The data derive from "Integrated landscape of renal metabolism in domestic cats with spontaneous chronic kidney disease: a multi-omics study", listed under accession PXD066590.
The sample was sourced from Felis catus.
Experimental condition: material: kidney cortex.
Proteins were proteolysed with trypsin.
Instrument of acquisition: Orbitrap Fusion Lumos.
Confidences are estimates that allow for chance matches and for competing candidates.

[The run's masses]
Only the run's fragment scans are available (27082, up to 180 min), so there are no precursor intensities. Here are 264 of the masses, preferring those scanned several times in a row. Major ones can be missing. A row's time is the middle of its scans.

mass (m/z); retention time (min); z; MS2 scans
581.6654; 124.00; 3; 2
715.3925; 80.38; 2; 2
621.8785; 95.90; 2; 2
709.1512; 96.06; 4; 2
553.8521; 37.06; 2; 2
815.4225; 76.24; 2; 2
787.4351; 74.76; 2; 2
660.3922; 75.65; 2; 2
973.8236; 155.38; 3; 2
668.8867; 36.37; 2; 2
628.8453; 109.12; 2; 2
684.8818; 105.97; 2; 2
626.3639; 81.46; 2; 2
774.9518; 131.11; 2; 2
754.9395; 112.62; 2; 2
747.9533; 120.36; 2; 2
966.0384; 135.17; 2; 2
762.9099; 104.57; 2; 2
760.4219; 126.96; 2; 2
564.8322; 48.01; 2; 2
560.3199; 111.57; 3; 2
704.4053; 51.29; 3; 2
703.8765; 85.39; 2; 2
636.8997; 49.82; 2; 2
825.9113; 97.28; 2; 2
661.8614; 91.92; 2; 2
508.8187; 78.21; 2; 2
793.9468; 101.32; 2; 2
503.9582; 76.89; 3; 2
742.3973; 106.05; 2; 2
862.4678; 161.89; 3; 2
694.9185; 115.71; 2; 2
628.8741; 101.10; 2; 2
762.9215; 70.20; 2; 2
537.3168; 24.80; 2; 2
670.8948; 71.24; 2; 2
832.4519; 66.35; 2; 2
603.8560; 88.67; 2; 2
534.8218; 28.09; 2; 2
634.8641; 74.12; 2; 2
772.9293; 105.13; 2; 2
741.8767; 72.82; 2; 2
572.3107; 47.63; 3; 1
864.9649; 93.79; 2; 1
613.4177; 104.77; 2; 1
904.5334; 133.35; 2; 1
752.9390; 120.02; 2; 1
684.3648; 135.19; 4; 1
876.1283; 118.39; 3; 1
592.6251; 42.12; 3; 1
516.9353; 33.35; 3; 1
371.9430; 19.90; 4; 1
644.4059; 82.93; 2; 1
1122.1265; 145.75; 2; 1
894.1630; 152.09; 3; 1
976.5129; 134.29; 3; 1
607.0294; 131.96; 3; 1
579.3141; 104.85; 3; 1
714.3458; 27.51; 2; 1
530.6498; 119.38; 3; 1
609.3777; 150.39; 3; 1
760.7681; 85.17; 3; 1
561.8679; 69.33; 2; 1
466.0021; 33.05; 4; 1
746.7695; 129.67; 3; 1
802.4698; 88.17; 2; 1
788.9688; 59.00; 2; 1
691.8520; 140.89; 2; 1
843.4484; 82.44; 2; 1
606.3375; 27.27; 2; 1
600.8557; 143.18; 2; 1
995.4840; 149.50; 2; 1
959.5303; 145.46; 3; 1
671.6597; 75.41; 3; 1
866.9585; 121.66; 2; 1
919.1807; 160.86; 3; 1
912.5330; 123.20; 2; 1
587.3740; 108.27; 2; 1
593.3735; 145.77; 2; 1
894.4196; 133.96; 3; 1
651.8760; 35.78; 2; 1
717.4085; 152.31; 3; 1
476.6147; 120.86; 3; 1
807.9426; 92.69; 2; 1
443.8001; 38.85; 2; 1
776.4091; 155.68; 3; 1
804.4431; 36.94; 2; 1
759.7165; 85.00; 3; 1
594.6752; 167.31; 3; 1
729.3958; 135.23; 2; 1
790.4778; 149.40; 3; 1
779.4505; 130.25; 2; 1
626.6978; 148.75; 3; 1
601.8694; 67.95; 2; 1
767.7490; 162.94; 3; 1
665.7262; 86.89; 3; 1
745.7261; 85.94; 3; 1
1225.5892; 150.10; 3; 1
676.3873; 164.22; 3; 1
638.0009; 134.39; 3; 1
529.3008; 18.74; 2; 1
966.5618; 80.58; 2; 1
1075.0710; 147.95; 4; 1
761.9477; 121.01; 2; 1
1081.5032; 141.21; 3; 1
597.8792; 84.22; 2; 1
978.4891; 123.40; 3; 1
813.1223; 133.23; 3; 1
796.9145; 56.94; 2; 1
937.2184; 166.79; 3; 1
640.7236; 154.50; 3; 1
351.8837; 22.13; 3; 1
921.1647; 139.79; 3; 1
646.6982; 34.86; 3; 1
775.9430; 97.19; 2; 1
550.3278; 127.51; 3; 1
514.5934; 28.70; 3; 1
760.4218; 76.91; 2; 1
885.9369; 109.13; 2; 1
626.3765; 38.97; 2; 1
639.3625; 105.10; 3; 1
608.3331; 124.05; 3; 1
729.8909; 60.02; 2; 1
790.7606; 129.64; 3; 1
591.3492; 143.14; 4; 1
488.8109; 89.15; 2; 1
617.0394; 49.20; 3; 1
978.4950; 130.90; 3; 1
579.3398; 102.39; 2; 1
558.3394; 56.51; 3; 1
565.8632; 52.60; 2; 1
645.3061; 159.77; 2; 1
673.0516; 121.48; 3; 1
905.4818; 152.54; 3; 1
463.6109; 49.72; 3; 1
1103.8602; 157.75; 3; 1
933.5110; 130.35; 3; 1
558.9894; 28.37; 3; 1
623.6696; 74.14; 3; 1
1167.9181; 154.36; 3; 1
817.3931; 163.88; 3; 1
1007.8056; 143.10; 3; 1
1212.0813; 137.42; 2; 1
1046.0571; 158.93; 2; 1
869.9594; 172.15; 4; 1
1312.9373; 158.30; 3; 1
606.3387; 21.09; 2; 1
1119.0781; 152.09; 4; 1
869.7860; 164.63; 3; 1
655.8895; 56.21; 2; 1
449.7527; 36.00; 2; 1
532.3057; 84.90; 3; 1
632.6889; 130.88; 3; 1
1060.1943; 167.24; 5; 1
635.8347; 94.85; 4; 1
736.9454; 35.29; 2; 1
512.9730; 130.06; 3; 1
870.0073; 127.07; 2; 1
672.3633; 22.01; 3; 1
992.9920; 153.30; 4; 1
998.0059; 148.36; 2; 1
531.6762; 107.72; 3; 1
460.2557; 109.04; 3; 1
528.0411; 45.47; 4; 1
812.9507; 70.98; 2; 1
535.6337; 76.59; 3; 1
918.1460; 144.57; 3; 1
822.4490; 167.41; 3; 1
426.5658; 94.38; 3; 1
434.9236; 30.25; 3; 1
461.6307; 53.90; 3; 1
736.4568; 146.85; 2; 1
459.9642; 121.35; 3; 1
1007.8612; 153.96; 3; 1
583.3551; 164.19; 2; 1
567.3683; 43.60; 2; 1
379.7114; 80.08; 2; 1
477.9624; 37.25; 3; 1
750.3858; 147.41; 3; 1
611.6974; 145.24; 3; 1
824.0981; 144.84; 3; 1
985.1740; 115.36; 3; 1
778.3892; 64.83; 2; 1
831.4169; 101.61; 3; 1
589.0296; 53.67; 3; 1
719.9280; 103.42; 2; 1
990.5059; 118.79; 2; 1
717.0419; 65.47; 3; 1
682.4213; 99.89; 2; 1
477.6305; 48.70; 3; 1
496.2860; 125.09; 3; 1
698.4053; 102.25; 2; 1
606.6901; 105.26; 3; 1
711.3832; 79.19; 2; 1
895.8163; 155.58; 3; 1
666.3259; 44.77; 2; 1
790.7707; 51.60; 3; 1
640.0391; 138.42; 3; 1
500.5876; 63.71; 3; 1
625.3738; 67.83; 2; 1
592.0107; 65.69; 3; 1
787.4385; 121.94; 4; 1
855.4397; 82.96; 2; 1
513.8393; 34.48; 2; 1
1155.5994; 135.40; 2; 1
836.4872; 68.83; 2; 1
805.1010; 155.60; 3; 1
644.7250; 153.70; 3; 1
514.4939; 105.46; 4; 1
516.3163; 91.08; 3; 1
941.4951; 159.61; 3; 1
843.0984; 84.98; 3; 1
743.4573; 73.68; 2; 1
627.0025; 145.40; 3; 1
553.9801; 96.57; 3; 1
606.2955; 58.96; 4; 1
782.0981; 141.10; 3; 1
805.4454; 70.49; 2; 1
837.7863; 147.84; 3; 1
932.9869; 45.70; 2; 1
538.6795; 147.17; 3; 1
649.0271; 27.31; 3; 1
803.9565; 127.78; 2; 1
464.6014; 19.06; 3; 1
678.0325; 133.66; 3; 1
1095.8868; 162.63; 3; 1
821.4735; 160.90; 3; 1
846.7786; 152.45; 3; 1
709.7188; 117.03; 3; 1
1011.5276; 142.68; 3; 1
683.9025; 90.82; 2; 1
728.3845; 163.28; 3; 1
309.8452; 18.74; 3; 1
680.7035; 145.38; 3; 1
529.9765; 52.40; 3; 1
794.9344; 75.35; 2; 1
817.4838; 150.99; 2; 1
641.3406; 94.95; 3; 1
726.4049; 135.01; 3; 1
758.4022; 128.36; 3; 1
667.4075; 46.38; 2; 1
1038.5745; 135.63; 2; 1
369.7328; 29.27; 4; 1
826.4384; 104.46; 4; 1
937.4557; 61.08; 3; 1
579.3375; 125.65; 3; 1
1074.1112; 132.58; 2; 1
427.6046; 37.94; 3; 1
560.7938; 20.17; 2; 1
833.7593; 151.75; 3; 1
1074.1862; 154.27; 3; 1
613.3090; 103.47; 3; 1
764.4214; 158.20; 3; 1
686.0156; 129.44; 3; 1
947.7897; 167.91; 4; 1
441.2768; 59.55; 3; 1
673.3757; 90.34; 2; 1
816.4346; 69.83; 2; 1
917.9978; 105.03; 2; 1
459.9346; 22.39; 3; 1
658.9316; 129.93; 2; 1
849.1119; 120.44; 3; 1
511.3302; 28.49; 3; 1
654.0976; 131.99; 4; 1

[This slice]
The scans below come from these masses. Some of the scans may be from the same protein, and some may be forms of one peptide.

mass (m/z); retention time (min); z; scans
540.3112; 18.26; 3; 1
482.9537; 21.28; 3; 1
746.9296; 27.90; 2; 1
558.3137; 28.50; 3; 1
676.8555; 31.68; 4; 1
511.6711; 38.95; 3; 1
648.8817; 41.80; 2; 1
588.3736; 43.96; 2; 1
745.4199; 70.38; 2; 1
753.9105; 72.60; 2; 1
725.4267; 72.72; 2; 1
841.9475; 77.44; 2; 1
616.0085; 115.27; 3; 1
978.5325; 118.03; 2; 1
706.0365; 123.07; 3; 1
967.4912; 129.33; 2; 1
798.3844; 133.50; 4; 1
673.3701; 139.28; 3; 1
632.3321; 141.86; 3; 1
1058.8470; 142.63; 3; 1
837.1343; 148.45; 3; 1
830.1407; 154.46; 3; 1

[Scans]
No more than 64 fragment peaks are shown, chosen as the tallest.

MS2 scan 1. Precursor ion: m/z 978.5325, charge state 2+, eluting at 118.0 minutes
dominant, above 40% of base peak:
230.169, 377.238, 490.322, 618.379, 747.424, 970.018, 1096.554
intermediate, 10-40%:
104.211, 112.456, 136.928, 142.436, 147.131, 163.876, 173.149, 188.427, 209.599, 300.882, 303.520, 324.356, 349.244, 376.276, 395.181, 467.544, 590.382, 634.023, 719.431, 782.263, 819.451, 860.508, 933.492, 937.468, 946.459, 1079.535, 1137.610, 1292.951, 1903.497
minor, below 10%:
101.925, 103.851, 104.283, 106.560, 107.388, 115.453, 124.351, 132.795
Sequence: (tmt)-FLQEIYNSNNQK(tmt)
Assignment confidence: 0.99
Assignments: {"230.169": "whole tag", "349.244": "a1+", "376.276": "y1+", "377.238": "b1+", "490.322": "b2+", "590.382": "a3+", "618.379": "b3+", "719.431": "a4+", "747.424": "b4+", "819.451": "y5+", "860.508": "b5+", "933.492": "y6+", "970.018": "p-NH3++", "1079.535": "y7-NH3+", "1096.554": "y7+", "1137.610": "b7+"}

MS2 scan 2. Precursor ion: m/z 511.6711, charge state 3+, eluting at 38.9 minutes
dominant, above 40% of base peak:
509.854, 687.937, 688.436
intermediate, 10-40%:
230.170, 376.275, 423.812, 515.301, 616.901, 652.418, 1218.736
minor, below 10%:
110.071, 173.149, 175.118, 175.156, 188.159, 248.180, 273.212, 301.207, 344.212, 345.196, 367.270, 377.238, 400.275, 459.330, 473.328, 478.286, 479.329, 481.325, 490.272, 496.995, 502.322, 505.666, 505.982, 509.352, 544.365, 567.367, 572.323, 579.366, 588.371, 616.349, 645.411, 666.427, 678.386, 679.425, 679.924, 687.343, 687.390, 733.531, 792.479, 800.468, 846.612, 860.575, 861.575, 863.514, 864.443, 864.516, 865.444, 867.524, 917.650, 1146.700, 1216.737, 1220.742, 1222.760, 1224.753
Sequence: (tmt)-AVDTALK(tmt)K(tmt)
Assignment confidence: 0.99
Assignments: {"230.170": "whole tag", "273.212": "a1+", "301.207": "b1+", "367.270": "y2++", "376.275": "y1+", "400.275": "b2+", "423.812": "y3++", "459.330": "y4++", "505.666": "p-H2O+++", "509.854": "y5++", "515.301": "b3+", "567.367": "y6++", "579.366": "b7++", "616.349": "b4+", "616.901": "y7++", "687.390": "b5+", "733.531": "y2+", "800.468": "b6+", "846.612": "y3+", "917.650": "y4+"}

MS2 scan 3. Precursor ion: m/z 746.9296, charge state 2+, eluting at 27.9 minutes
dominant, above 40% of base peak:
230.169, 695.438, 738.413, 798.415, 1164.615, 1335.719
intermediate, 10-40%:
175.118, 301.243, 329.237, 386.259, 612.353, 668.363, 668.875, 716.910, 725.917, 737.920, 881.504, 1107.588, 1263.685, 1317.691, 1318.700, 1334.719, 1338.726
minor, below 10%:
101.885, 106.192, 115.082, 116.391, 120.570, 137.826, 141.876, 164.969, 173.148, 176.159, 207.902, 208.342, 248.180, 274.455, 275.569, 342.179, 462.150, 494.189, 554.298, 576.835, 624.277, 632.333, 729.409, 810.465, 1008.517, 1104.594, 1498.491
Sequence: (tmt)-VGPEADK(tmt)YR
Assignment confidence: 0.99
Assignments: {"175.118": "y1+", "230.169": "whole tag", "301.243": "a1+", "329.237": "b1+", "386.259": "b2+", "554.298": "y7++", "612.353": "b4+", "695.438": "y3+", "737.920": "p-H2O++", "738.413": "p-NH3++", "798.415": "b6+", "810.465": "y4+", "881.504": "y5+", "1107.588": "y7+", "1164.615": "y8+"}

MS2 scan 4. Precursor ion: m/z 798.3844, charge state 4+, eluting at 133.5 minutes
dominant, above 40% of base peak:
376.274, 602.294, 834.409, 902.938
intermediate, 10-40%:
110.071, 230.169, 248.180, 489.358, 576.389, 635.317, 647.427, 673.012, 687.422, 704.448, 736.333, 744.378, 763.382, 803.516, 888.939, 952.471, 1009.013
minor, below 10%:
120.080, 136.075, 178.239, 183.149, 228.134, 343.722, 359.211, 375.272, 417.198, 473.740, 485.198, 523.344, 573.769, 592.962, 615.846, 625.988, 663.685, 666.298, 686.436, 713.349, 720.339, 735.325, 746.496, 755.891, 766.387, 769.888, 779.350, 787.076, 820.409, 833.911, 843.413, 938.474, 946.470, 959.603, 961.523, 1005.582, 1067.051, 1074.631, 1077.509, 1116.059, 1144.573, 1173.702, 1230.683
Sequence: (tmt)-M(ox)TEEPLMC(cam)AYC(cam)VTEPGAGSDVASIK(tmt)
Assignment confidence: 0.90
Assignments: {"136.075": "imm(Y)", "230.169": "whole tag", "376.274": "y1+", "485.198": "int(PGAGSD)", "489.358": "y2+", "576.389": "y3+", "615.846": "y11++", "647.427": "y4+", "736.333": "b4+", "746.496": "y5+", "946.470": "b6+", "1005.582": "y8+", "1077.509": "b7+", "1230.683": "y11+"}

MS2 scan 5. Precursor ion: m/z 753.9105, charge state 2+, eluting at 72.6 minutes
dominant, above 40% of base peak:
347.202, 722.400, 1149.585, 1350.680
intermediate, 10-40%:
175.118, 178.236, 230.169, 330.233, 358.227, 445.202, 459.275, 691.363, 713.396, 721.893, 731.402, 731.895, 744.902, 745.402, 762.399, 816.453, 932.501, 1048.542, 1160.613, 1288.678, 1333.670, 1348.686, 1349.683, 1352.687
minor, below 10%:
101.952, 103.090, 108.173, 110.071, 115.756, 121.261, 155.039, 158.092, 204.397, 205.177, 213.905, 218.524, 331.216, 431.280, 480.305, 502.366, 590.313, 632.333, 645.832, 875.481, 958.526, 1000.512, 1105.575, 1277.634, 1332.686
Sequence: (tmt)-QTMTALGIDTAR
Assignment confidence: 0.99
Assignments: {"158.092": "y1-NH3+", "175.118": "y1+", "230.169": "whole tag", "330.233": "a1+", "347.202": "y3+", "358.227": "b1+", "431.280": "a2+", "445.202": "y4-NH3+", "459.275": "b2+", "590.313": "b3+", "632.333": "y6+", "691.363": "b4+", "744.902": "p-H2O++", "745.402": "p-H2O++ M+1", "762.399": "b5+", "816.453": "y8+", "875.481": "b6+", "932.501": "b7+", "1048.542": "y10+", "1149.585": "y11+", "1160.613": "b9+", "1332.686": "b11+"}

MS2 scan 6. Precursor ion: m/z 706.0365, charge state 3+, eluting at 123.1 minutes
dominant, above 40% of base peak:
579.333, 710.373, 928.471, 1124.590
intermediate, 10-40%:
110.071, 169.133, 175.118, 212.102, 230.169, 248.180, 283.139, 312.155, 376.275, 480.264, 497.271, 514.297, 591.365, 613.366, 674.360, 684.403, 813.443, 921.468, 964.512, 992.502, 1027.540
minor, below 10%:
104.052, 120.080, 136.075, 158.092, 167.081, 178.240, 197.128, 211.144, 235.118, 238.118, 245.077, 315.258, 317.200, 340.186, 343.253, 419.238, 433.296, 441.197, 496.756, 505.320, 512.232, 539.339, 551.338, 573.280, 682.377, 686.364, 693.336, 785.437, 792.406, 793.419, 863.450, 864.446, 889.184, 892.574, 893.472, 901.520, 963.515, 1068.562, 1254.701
Sequence: (tmt)-SYVMPNAPVDEAVPLER
Assignment confidence: 0.99
Assignments: {"104.052": "imm(M)", "136.075": "imm(Y)", "158.092": "y1-NH3+", "169.133": "int(PV-CO)", "175.118": "y1+", "197.128": "int(PV)", "211.144": "int(PL)", "212.102": "int(PN)", "230.169": "whole tag", "245.077": "int(DE)", "283.139": "int(PNA)", "312.155": "int(PVD)", "317.200": "b1+", "340.186": "int(PLE)", "441.197": "int(PVDE)", "480.264": "b2+", "497.271": "y4-NH3+", "512.232": "int(PVDEA)", "514.297": "y4+", "551.338": "a3+", "579.333": "b3+", "613.366": "y5+", "682.377": "a4+", "684.403": "y6+", "710.373": "b4+", "813.443": "y7+", "893.472": "a6+", "921.468": "b6+", "928.471": "y8+", "964.512": "a7+", "992.502": "b7+", "1027.540": "y9+", "1124.590": "y10+"}

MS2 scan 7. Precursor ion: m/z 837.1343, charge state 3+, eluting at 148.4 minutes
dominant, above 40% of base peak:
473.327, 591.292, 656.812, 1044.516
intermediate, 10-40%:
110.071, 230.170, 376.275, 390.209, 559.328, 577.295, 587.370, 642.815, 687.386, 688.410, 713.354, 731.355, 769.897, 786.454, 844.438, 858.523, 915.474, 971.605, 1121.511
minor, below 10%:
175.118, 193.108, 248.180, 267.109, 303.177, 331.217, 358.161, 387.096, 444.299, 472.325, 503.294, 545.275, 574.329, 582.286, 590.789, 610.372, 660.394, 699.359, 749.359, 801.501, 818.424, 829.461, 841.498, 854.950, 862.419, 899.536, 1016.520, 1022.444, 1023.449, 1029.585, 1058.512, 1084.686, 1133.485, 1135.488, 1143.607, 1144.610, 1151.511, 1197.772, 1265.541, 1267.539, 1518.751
Sequence: (tmt)-EEGWLAEHMLILGITNPK(tmt)
Assignment confidence: 0.99
Assignments: {"110.071": "imm(H)", "230.170": "whole tag", "267.109": "int(EH)", "331.217": "a1+", "376.275": "y1+", "473.327": "y2+", "545.275": "b3+", "582.286": "b8-H2O++", "587.370": "y3+", "591.292": "b8++", "656.812": "b9++", "713.354": "b10++", "731.355": "b4+", "769.897": "b11++", "801.501": "y5+", "841.498": "y6-NH3+", "844.438": "b5+", "854.950": "b13++", "858.523": "y6+", "915.474": "b6+", "971.605": "y7+", "1016.520": "a7+", "1044.516": "b7+", "1084.686": "y8+", "1197.772": "y9+"}
Apparently also in the isolation window: (tmt)-TLDQVLEDVDQC(cam)C(cam)QALSQR (3+, m/z 836.41): y1+ 175.118, y2+ 303.177, y3+ 390.209, b2+ 444.299, y4+ 503.294, b3+ 559.328, y5+ 574.329, b4+ 687.386, b5+ 786.454, y7+ 862.419, b6+ 899.536, y8+ 1022.444, b8+ 1143.607, y10+ 1265.541

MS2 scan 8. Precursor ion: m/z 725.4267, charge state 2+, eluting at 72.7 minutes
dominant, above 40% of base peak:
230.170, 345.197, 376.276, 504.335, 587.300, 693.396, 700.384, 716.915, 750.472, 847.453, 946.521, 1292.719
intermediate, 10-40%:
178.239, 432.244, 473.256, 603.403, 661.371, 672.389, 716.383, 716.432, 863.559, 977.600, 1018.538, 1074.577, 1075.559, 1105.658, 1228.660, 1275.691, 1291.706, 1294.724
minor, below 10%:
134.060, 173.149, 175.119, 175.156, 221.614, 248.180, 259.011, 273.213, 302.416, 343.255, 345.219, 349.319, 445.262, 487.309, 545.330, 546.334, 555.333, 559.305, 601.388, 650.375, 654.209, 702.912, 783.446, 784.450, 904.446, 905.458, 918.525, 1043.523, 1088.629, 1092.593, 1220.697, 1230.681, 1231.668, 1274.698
Sequence: (tmt)-DQNIFVQK(tmt)
Assignment confidence: 0.99
Assignments: {"230.170": "whole tag", "345.197": "b1+", "376.276": "y1+", "445.262": "a2+", "473.256": "b2+", "487.309": "y2-NH3+", "504.335": "y2+", "559.305": "a3+", "587.300": "b3+", "603.403": "y3+", "672.389": "a4+", "700.384": "b4+", "716.915": "p-NH3++", "750.472": "y4+", "847.453": "b5+", "863.559": "y5+", "918.525": "a6+", "946.521": "b6+", "977.600": "y6+", "1074.577": "b7+", "1088.629": "y7-NH3+", "1105.658": "y7+"}

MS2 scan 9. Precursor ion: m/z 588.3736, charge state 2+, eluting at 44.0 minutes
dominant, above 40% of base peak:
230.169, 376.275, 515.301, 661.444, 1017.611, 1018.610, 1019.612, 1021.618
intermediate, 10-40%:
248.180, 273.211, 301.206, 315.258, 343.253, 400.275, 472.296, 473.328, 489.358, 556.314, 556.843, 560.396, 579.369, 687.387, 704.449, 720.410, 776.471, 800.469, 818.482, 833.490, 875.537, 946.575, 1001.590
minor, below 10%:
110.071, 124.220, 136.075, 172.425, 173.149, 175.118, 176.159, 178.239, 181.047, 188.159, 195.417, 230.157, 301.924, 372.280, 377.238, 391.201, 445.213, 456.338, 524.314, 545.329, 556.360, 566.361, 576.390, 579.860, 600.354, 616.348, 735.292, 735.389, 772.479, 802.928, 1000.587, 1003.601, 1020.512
Compared with scan 2, the neutral mass is about 357.26 Da lighter. Shared peaks include that scan's b1+, b2+, b3+, b4+, b5+, b6+ and y1+. Moved by the same mass: scan 2's y3+ to 489.358 (y2+ here), y4+ to 560.396 (y3+ here).
Sequence: (tmt)-AVDTALK(tmt)
Assignment confidence: 0.99
Assignments: {"230.169": "whole tag", "273.211": "a1+", "301.206": "b1+", "372.280": "a2+", "376.275": "y1+", "400.275": "b2+", "489.358": "y2+", "515.301": "b3+", "560.396": "y3+", "579.369": "p-H2O++", "579.860": "p-NH3++", "616.348": "b4+", "661.444": "y4+", "687.387": "b5+", "772.479": "a6+", "776.471": "y5+", "800.469": "b6+", "875.537": "y6+"}

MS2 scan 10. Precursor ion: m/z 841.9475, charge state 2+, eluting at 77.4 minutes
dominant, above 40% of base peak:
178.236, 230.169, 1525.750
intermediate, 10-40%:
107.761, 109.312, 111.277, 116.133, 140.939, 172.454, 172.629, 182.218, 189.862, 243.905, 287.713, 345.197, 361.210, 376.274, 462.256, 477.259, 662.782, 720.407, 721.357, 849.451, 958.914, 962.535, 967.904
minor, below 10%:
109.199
Sequence: (tmt)-MTVC(cam)LETENK(tmt)
Assignment confidence: 0.99
Assignments: {"230.169": "whole tag", "361.210": "b1+", "376.274": "y1+", "462.256": "b2+", "720.407": "y4+", "721.357": "b4+", "849.451": "y5+", "962.535": "y6+"}

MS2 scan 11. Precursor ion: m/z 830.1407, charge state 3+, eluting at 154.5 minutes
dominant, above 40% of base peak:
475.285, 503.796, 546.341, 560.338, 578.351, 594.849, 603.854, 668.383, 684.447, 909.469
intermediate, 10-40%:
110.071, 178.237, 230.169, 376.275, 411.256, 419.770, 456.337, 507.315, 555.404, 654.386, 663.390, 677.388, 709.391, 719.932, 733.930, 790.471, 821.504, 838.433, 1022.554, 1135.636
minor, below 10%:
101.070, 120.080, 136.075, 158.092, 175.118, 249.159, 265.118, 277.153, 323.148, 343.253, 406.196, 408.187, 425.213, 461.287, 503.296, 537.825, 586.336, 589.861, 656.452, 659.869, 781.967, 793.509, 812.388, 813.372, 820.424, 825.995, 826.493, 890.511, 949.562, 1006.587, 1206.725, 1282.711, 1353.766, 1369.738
Sequence: (tmt)-LLVEHQGISFLLAEMAMK(tmt)
Assignment confidence: 0.99
Assignments: {"101.070": "imm(Q)", "110.071": "imm(H)", "120.080": "imm(F)", "230.169": "whole tag", "323.148": "int(HQG)", "343.253": "b1+", "376.275": "y1+", "411.256": "b5++", "456.337": "b2+", "475.285": "b6++", "503.796": "b7++", "507.315": "y2+", "555.404": "b3+", "560.338": "b8++", "578.351": "y3+", "594.849": "b9-H2O++", "603.854": "b9++", "656.452": "a4+", "668.383": "b10-H2O++", "677.388": "b10++", "684.447": "b4+", "709.391": "y4+", "733.930": "b11++", "790.471": "b12++", "793.509": "a5+", "820.424": "y5-H2O+", "821.504": "b5+", "825.995": "b13++", "826.493": "b13++ M+1", "838.433": "y5+", "890.511": "b14++", "909.469": "y6+", "949.562": "b6+", "1006.587": "b7+", "1022.554": "y7+", "1135.636": "y8+", "1282.711": "y9+", "1353.766": "b10+", "1369.738": "y10+"}

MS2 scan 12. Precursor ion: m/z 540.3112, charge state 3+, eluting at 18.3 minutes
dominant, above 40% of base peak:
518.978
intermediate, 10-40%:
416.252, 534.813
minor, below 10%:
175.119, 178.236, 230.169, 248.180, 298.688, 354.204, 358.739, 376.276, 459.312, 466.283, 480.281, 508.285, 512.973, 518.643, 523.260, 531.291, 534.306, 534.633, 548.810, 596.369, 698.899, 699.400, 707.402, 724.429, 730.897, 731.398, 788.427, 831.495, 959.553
Sequence: (tmt)-K(tmt)EDQHM(ox)K(tmt)
Assignment confidence: 0.99
Assignments: {"230.169": "whole tag", "358.739": "b2++", "376.276": "y1+", "416.252": "b3++", "459.312": "y2-CH4SO+", "480.281": "b4++", "518.978": "p-CH4SO+++", "534.306": "p-H2O+++", "534.633": "p-NH3+++", "548.810": "b5++", "596.369": "y3-CH4SO+", "724.429": "y4-CH4SO+", "788.427": "y4+", "831.495": "b3+", "959.553": "b4+"}

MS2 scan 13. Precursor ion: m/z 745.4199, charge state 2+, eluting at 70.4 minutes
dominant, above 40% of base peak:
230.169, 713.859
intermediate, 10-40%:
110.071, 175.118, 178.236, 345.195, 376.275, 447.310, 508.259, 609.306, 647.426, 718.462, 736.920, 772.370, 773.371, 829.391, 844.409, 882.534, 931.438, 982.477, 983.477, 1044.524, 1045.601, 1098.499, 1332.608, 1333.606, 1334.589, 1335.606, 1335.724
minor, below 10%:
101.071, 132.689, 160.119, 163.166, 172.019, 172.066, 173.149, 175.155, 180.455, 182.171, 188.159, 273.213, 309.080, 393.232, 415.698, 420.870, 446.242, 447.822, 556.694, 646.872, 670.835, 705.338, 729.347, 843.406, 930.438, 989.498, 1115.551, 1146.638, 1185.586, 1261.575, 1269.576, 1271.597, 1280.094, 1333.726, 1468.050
Sequence: (tmt)-N(deam)TYYASIAK(tmt)
Assignment confidence: 0.99
Assignments: {"230.169": "whole tag", "345.195": "b1+", "376.275": "y1+", "446.242": "b2+", "447.310": "y2+", "609.306": "b3+", "647.426": "y4+", "718.462": "y5+", "772.370": "b4+", "843.406": "b5+", "930.438": "b6+"}

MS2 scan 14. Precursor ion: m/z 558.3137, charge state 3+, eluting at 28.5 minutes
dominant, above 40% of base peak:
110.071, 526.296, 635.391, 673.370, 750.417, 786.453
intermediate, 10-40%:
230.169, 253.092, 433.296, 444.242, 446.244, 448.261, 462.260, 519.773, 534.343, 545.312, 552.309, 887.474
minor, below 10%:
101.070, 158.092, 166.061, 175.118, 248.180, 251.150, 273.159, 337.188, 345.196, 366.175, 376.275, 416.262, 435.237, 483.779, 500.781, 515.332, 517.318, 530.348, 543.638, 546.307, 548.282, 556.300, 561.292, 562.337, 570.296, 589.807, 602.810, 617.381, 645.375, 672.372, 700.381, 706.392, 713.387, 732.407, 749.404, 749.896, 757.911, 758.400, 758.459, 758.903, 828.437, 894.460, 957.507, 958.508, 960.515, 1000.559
Sequence: (tmt)-DTVQIHDTTGK(tmt)
Assignment confidence: 0.99
Assignments: {"101.070": "imm(Q)", "110.071": "imm(H)", "230.169": "whole tag", "251.150": "int(IH)", "253.092": "int(HD)", "345.196": "b1+", "366.175": "int(IHD)", "376.275": "y1+", "433.296": "y2+", "435.237": "y6-H2O++", "444.242": "y6++", "446.244": "b2+", "462.260": "b6++", "500.781": "y7++", "517.318": "a3+", "519.773": "b7++", "534.343": "y3+", "545.312": "b3+", "552.309": "p-H2O+++", "556.300": "y8-NH3++", "561.292": "b8-H2O++", "570.296": "b8++", "617.381": "y4-H2O+", "635.391": "y4+", "645.375": "a4+", "673.370": "b4+", "732.407": "y5-H2O+", "750.417": "y5+", "758.459": "a5+", "786.453": "b5+", "887.474": "y6+", "1000.559": "y7+"}

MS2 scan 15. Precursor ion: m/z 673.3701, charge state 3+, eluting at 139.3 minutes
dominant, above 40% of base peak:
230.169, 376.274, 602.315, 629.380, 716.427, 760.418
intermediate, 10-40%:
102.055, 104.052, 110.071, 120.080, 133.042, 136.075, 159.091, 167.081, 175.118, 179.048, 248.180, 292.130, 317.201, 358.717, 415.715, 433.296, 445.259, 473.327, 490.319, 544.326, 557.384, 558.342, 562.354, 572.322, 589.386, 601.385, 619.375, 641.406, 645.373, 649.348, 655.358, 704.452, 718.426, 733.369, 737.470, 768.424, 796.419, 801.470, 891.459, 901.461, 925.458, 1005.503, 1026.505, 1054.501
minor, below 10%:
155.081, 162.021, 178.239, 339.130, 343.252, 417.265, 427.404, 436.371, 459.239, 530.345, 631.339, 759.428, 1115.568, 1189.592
Sequence: (tmt)-TNLAMMNPSLPGWK(tmt)
Assignment confidence: 0.99
Assignments: {"104.052": "imm(M)", "159.091": "imm(W)", "230.169": "whole tag", "358.717": "y4++", "376.274": "y1+", "417.265": "a2+", "445.259": "b2+", "530.345": "a3+", "558.342": "b3+", "562.354": "y2+", "601.385": "a4+", "619.375": "y3+", "629.380": "b4+", "716.427": "y4+", "760.418": "b5+", "891.459": "b6+", "1005.503": "b7+", "1189.592": "b9+"}

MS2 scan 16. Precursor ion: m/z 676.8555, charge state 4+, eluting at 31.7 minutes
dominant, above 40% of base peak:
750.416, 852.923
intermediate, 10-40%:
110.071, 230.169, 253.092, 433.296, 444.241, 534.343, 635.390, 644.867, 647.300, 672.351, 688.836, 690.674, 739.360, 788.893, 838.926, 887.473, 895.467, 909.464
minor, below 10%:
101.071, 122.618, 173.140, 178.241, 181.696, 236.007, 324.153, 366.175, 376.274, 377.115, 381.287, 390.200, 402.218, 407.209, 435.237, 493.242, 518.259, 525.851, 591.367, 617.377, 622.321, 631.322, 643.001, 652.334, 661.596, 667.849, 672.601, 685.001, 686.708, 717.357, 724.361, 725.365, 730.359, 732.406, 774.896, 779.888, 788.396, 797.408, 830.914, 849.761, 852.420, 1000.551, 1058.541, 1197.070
Relative to scan 14, this peptide measures about 1031.47 Da heavier. Recurring here: scan 14's y1+, y2+, y3+, y4+, y5+, y6+, y6++ and y7+.
Sequence: (tmt)-C(cam)QEPC(cam)K(tmt)DTVQIHDTTGK(tmt)
Assignment confidence: 0.99
Assignments: {"101.071": "imm(Q)", "110.071": "imm(H)", "230.169": "whole tag", "253.092": "int(HD)", "366.175": "int(IHD)", "376.274": "y1+", "390.200": "b1+", "433.296": "y2+", "435.237": "y6-H2O++", "444.241": "y6++", "518.259": "b2+", "534.343": "y3+", "617.377": "y4-H2O+", "622.321": "b6-H2O++", "631.322": "b6++", "635.390": "y4+", "647.300": "b3+", "652.334": "b12+++", "672.351": "p-H2O++++", "672.601": "p-NH3++++", "686.708": "y14+++", "688.836": "b7++", "690.674": "b13+++", "724.361": "b14+++", "730.359": "b8-H2O++", "732.406": "y5-H2O+", "739.360": "b8++", "750.416": "y5+", "779.888": "b9-H2O++", "788.893": "b9++", "852.923": "b10++", "887.473": "y6+", "909.464": "b11++", "1000.551": "y7+"}

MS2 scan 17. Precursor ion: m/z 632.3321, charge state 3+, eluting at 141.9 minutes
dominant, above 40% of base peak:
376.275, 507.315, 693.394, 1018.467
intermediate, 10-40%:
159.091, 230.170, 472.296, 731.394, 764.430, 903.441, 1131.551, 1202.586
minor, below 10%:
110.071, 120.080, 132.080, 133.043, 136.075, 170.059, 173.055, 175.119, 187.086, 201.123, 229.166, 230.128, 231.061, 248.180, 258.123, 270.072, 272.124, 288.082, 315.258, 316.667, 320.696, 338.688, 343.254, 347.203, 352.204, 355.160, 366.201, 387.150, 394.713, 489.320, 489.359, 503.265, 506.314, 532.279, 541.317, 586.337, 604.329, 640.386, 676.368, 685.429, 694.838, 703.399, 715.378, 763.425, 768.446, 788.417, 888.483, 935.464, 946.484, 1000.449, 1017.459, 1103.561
Sequence: (tmt)-IEC(cam)VGDDIAWMK(tmt)
Assignment confidence: 0.99
Assignments: {"133.043": "imm(C(cam))", "159.091": "imm(W)", "173.055": "int(GD)", "230.128": "int(AW-CO)", "230.170": "whole tag", "231.061": "int(DD)", "258.123": "int(AW)", "272.124": "int(VGD)", "288.082": "int(GDD)", "315.258": "a1+", "338.688": "y3-NH3++", "343.254": "b1+", "347.203": "y3++", "376.275": "y1+", "387.150": "int(VGDD)", "472.296": "b2+", "507.315": "y2+", "604.329": "a3+", "676.368": "y3-NH3+", "693.394": "y3+", "703.399": "a4+", "731.394": "b4+", "764.430": "y4+", "788.417": "b5+", "903.441": "b6+", "1000.449": "b7-H2O+", "1018.467": "b7+", "1103.561": "a8+", "1131.551": "b8+", "1202.586": "b9+"}

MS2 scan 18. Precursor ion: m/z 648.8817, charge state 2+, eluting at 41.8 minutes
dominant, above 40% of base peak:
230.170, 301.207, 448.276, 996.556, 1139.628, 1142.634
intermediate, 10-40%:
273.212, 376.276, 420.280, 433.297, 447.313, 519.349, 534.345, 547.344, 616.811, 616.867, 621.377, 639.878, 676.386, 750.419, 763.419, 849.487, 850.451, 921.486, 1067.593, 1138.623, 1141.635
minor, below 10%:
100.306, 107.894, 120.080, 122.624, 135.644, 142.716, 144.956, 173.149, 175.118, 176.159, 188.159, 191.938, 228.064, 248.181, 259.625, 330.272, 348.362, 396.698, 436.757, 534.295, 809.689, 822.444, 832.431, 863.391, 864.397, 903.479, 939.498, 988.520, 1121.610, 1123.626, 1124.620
Sequence: (tmt)-AFVESSAK(tmt)
Assignment confidence: 0.99
Assignments: {"120.080": "imm(F)", "230.170": "whole tag", "273.212": "a1+", "301.207": "b1+", "376.276": "y1+", "420.280": "a2+", "447.313": "y2+", "448.276": "b2+", "519.349": "a3+", "534.345": "y3+", "547.344": "b3+", "621.377": "y4+", "639.878": "p-H2O++", "676.386": "b4+", "750.419": "y5+", "763.419": "b5+", "849.487": "y6+", "850.451": "b6+", "903.479": "b7-H2O+", "921.486": "b7+", "996.556": "y7+"}

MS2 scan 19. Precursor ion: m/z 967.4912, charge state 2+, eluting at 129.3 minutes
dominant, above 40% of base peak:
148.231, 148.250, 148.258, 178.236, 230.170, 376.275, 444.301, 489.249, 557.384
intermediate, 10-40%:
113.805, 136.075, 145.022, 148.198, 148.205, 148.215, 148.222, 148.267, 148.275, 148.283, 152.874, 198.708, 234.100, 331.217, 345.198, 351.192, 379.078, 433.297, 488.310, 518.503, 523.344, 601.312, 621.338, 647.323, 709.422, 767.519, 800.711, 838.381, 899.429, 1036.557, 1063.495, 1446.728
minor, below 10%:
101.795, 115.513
Sequence: (tmt)-DGSPPSEYYWFK(tmt)
Assignment confidence: 0.99
Assignments: {"136.075": "imm(Y)", "230.170": "whole tag", "345.198": "b1+", "376.275": "y1+", "489.249": "b3+", "523.344": "y2+", "709.422": "y3+", "899.429": "b7+"}

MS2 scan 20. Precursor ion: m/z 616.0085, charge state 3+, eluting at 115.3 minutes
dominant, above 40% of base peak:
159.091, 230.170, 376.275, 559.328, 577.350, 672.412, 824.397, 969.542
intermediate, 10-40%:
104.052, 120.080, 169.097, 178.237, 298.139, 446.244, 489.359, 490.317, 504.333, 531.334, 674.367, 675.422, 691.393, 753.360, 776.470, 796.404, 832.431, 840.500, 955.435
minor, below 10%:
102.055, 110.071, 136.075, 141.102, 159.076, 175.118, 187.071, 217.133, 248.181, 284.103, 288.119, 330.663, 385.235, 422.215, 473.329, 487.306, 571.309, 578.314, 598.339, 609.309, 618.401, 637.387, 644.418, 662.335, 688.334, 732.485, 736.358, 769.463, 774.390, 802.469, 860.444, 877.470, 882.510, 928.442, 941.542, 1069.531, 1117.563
Sequence: (tmt)-SELLPAEWNSNK(tmt)
Assignment confidence: 0.99
Assignments: {"102.055": "imm(E)", "141.102": "int(PA-CO)", "159.091": "imm(W)", "169.097": "int(PA)", "230.170": "whole tag", "298.139": "int(PAE)", "376.275": "y1+", "446.244": "b2+", "490.317": "y2+", "531.334": "a3+", "559.328": "b3+", "577.350": "y3+", "644.418": "a4+", "672.412": "b4+", "674.367": "y4-NH3+", "691.393": "y4+", "769.463": "b5+", "840.500": "b6+", "860.444": "y5-NH3+", "877.470": "y5+", "941.542": "a7+", "969.542": "b7+"}
Apparently also in the isolation window: (tmt)-DYTSGAMLTGELK(tmt) (3+, m/z 615.33): y2+ 489.359, b3+ 609.309, y3+ 618.401, y4+ 675.422, b5+ 753.360, y5+ 776.470, b6+ 824.397, b7+ 955.435

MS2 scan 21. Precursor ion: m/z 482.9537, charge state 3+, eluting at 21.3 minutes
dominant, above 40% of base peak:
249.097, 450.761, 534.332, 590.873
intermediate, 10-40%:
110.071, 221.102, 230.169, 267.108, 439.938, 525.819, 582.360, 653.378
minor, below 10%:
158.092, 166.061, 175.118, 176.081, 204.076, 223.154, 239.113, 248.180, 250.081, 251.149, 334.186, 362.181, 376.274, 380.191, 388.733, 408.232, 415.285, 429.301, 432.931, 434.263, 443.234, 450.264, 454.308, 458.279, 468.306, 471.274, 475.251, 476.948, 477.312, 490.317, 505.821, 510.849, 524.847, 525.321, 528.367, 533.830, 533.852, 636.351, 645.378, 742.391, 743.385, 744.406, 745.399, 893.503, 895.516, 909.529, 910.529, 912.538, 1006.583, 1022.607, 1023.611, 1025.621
Sequence: EHIGK(tmt)YK(tmt)N
Assignment confidence: 0.99
Assignments: {"110.071": "imm(H)", "223.154": "int(HI-CO)", "230.169": "whole tag", "239.113": "a2+", "249.097": "b2-H2O+", "251.149": "int(HI)", "267.108": "b2+", "362.181": "b3-H2O+", "380.191": "b3+", "388.733": "b5-H2O++", "415.285": "int(GK(tmt))", "439.938": "y7+++", "476.948": "p-H2O+++", "490.317": "y2+", "505.821": "y4++", "525.819": "y5-NH3++", "528.367": "int(IGK(tmt))", "534.332": "y5++", "582.360": "y6-NH3++", "590.873": "y6++", "636.351": "y3-NH3+", "653.378": "y3+"}

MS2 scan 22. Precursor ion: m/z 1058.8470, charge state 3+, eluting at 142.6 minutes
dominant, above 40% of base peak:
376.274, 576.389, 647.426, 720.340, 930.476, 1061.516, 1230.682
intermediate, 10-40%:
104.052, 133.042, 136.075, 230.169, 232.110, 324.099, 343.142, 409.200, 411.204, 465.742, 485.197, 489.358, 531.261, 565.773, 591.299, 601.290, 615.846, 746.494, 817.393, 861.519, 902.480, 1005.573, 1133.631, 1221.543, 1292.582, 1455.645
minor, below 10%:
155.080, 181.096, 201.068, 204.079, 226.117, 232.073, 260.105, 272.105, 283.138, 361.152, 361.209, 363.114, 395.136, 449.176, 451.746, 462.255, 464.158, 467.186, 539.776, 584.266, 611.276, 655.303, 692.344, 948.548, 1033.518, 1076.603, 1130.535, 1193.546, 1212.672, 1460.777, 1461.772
Compared with scan 4, the neutral mass is about 15.99 Da lighter. Recurring here: that scan's y1+, y2+, y3+, y4+, y5+, y8+, y11+ and y11++. Shifted by that mass: scan 4's b4+ to 720.340, b6+ to 930.476, b7+ to 1061.516.
Sequence: (tmt)-MTEEPLMC(cam)AYC(cam)VTEPGAGSDVASIK(tmt)
Assignment confidence: 0.99
Assignments: {"104.052": "imm(M)", "133.042": "imm(C(cam))", "136.075": "imm(Y)", "155.080": "int(PG)", "204.079": "int(C(cam)A-CO)", "226.117": "int(PGA)", "230.169": "whole tag", "232.073": "int(C(cam)A)", "232.110": "int(C(cam)V-CO)", "260.105": "int(C(cam)V)", "283.138": "int(PGAG)", "324.099": "int(YC(cam))", "343.142": "int(C(cam)VT-H2O)", "361.152": "int(C(cam)VT)", "361.209": "b1+", "363.114": "int(MC(cam)A)", "376.274": "y1+", "395.136": "int(C(cam)AY)", "462.255": "b2+", "485.197": "int(PGAGSD)", "489.358": "y2+", "576.389": "y3+", "591.299": "b3+", "615.846": "y11++", "647.426": "y4+", "692.344": "a4+", "720.340": "b4+", "746.494": "y5+", "817.393": "b5+", "861.519": "y6+", "902.480": "a6+", "930.476": "b6+", "948.548": "y7+", "1005.573": "y8+", "1033.518": "a7+", "1061.516": "b7+", "1076.603": "y9+", "1133.631": "y10+", "1193.546": "a8+", "1212.672": "y11-H2O+", "1221.543": "b8+", "1230.682": "y11+", "1292.582": "b9+", "1455.645": "b10+", "1460.777": "y13+", "1461.772": "y13+ M+1"}

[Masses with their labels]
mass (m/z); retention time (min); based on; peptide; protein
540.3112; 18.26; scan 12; (tmt)-K(tmt)EDQHM(ox)K(tmt); Biliverdin reductase catalytic domain-containing protein (A0ABI7VQR8)
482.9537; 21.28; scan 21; EHIGK(tmt)YK(tmt)N; ALDH1A3
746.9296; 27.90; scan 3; (tmt)-VGPEADK(tmt)YR; FGG
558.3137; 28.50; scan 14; (tmt)-DTVQIHDTTGK(tmt); FGG
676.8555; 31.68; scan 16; (tmt)-C(cam)QEPC(cam)K(tmt)DTVQIHDTTGK(tmt); FGG
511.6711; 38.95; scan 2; (tmt)-AVDTALK(tmt)K(tmt); KNG1
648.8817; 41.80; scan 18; (tmt)-AFVESSAK(tmt); PCK1
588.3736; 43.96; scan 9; (tmt)-AVDTALK(tmt); KNG1
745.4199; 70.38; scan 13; (tmt)-N(deam)TYYASIAK(tmt); ALDH1A3
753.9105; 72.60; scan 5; (tmt)-QTMTALGIDTAR; ITGA1
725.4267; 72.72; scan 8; (tmt)-DQNIFVQK(tmt); Biliverdin reductase catalytic domain-containing protein (A0ABI7VQR8)
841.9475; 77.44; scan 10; (tmt)-MTVC(cam)LETENK(tmt); Biliverdin reductase catalytic domain-containing protein (A0ABI7VQR8)
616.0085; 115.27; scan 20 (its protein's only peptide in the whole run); (tmt)-SELLPAEWNSNK(tmt); PSMF1 (rests on one peptide)
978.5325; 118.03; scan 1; (tmt)-FLQEIYNSNNQK(tmt); FGG
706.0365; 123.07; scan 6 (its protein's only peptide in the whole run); (tmt)-SYVMPNAPVDEAVPLER; ENDOG (rests on one peptide)
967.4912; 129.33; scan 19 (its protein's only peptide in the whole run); (tmt)-DGSPPSEYYWFK(tmt); F11R (rests on one peptide)
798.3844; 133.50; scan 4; (tmt)-M(ox)TEEPLMC(cam)AYC(cam)VTEPGAGSDVASIK(tmt); ALDH1A3
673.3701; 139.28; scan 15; (tmt)-TNLAMMNPSLPGWK(tmt); PCK1
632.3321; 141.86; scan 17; (tmt)-IEC(cam)VGDDIAWMK(tmt); PCK1
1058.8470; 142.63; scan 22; (tmt)-MTEEPLMC(cam)AYC(cam)VTEPGAGSDVASIK(tmt); ALDH1A3
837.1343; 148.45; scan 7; (tmt)-EEGWLAEHMLILGITNPK(tmt); PCK1
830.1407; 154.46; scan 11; (tmt)-LLVEHQGISFLLAEMAMK(tmt); ALDH1A3

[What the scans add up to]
- Scans 1, 3, 14 and 16: 4 peptides of Fibrinogen C-terminal domain-containing protein (FGG, A0ABI7YZQ5). These scans cover residues 135-146, 161-177 and 304-312 of its 448 residues.
- Scans 2 and 9: 2 peptides of Cystatin kininogen-type domain-containing protein (KNG1, A0ABI7ZEX4). These scans cover residues 36-43 of its 644 residues.
- Scans 4, 11, 13, 21 and 22: 4 peptides of Medium-chain specific acyl-CoA dehydrogenase, mitochondrial (ALDH1A3, A0ABI7Y1A1). These scans cover residues 209-233, 372-389, 410-418 and 474-481 of its 481 residues.
- Scans 7, 15, 17 and 18: 4 peptides of Phosphoenolpyruvate carboxykinase, cytosolic [GTP] (PCK1, A0ABI7WKA3). These scans cover residues 29-36, 257-274 and 291-316 of its 622 residues.
- Scans 8, 10 and 12: 3 peptides of Biliverdin reductase catalytic domain-containing protein (A0ABI7VQR8). These scans cover residues 90-106 and 150-157 of its 234 residues.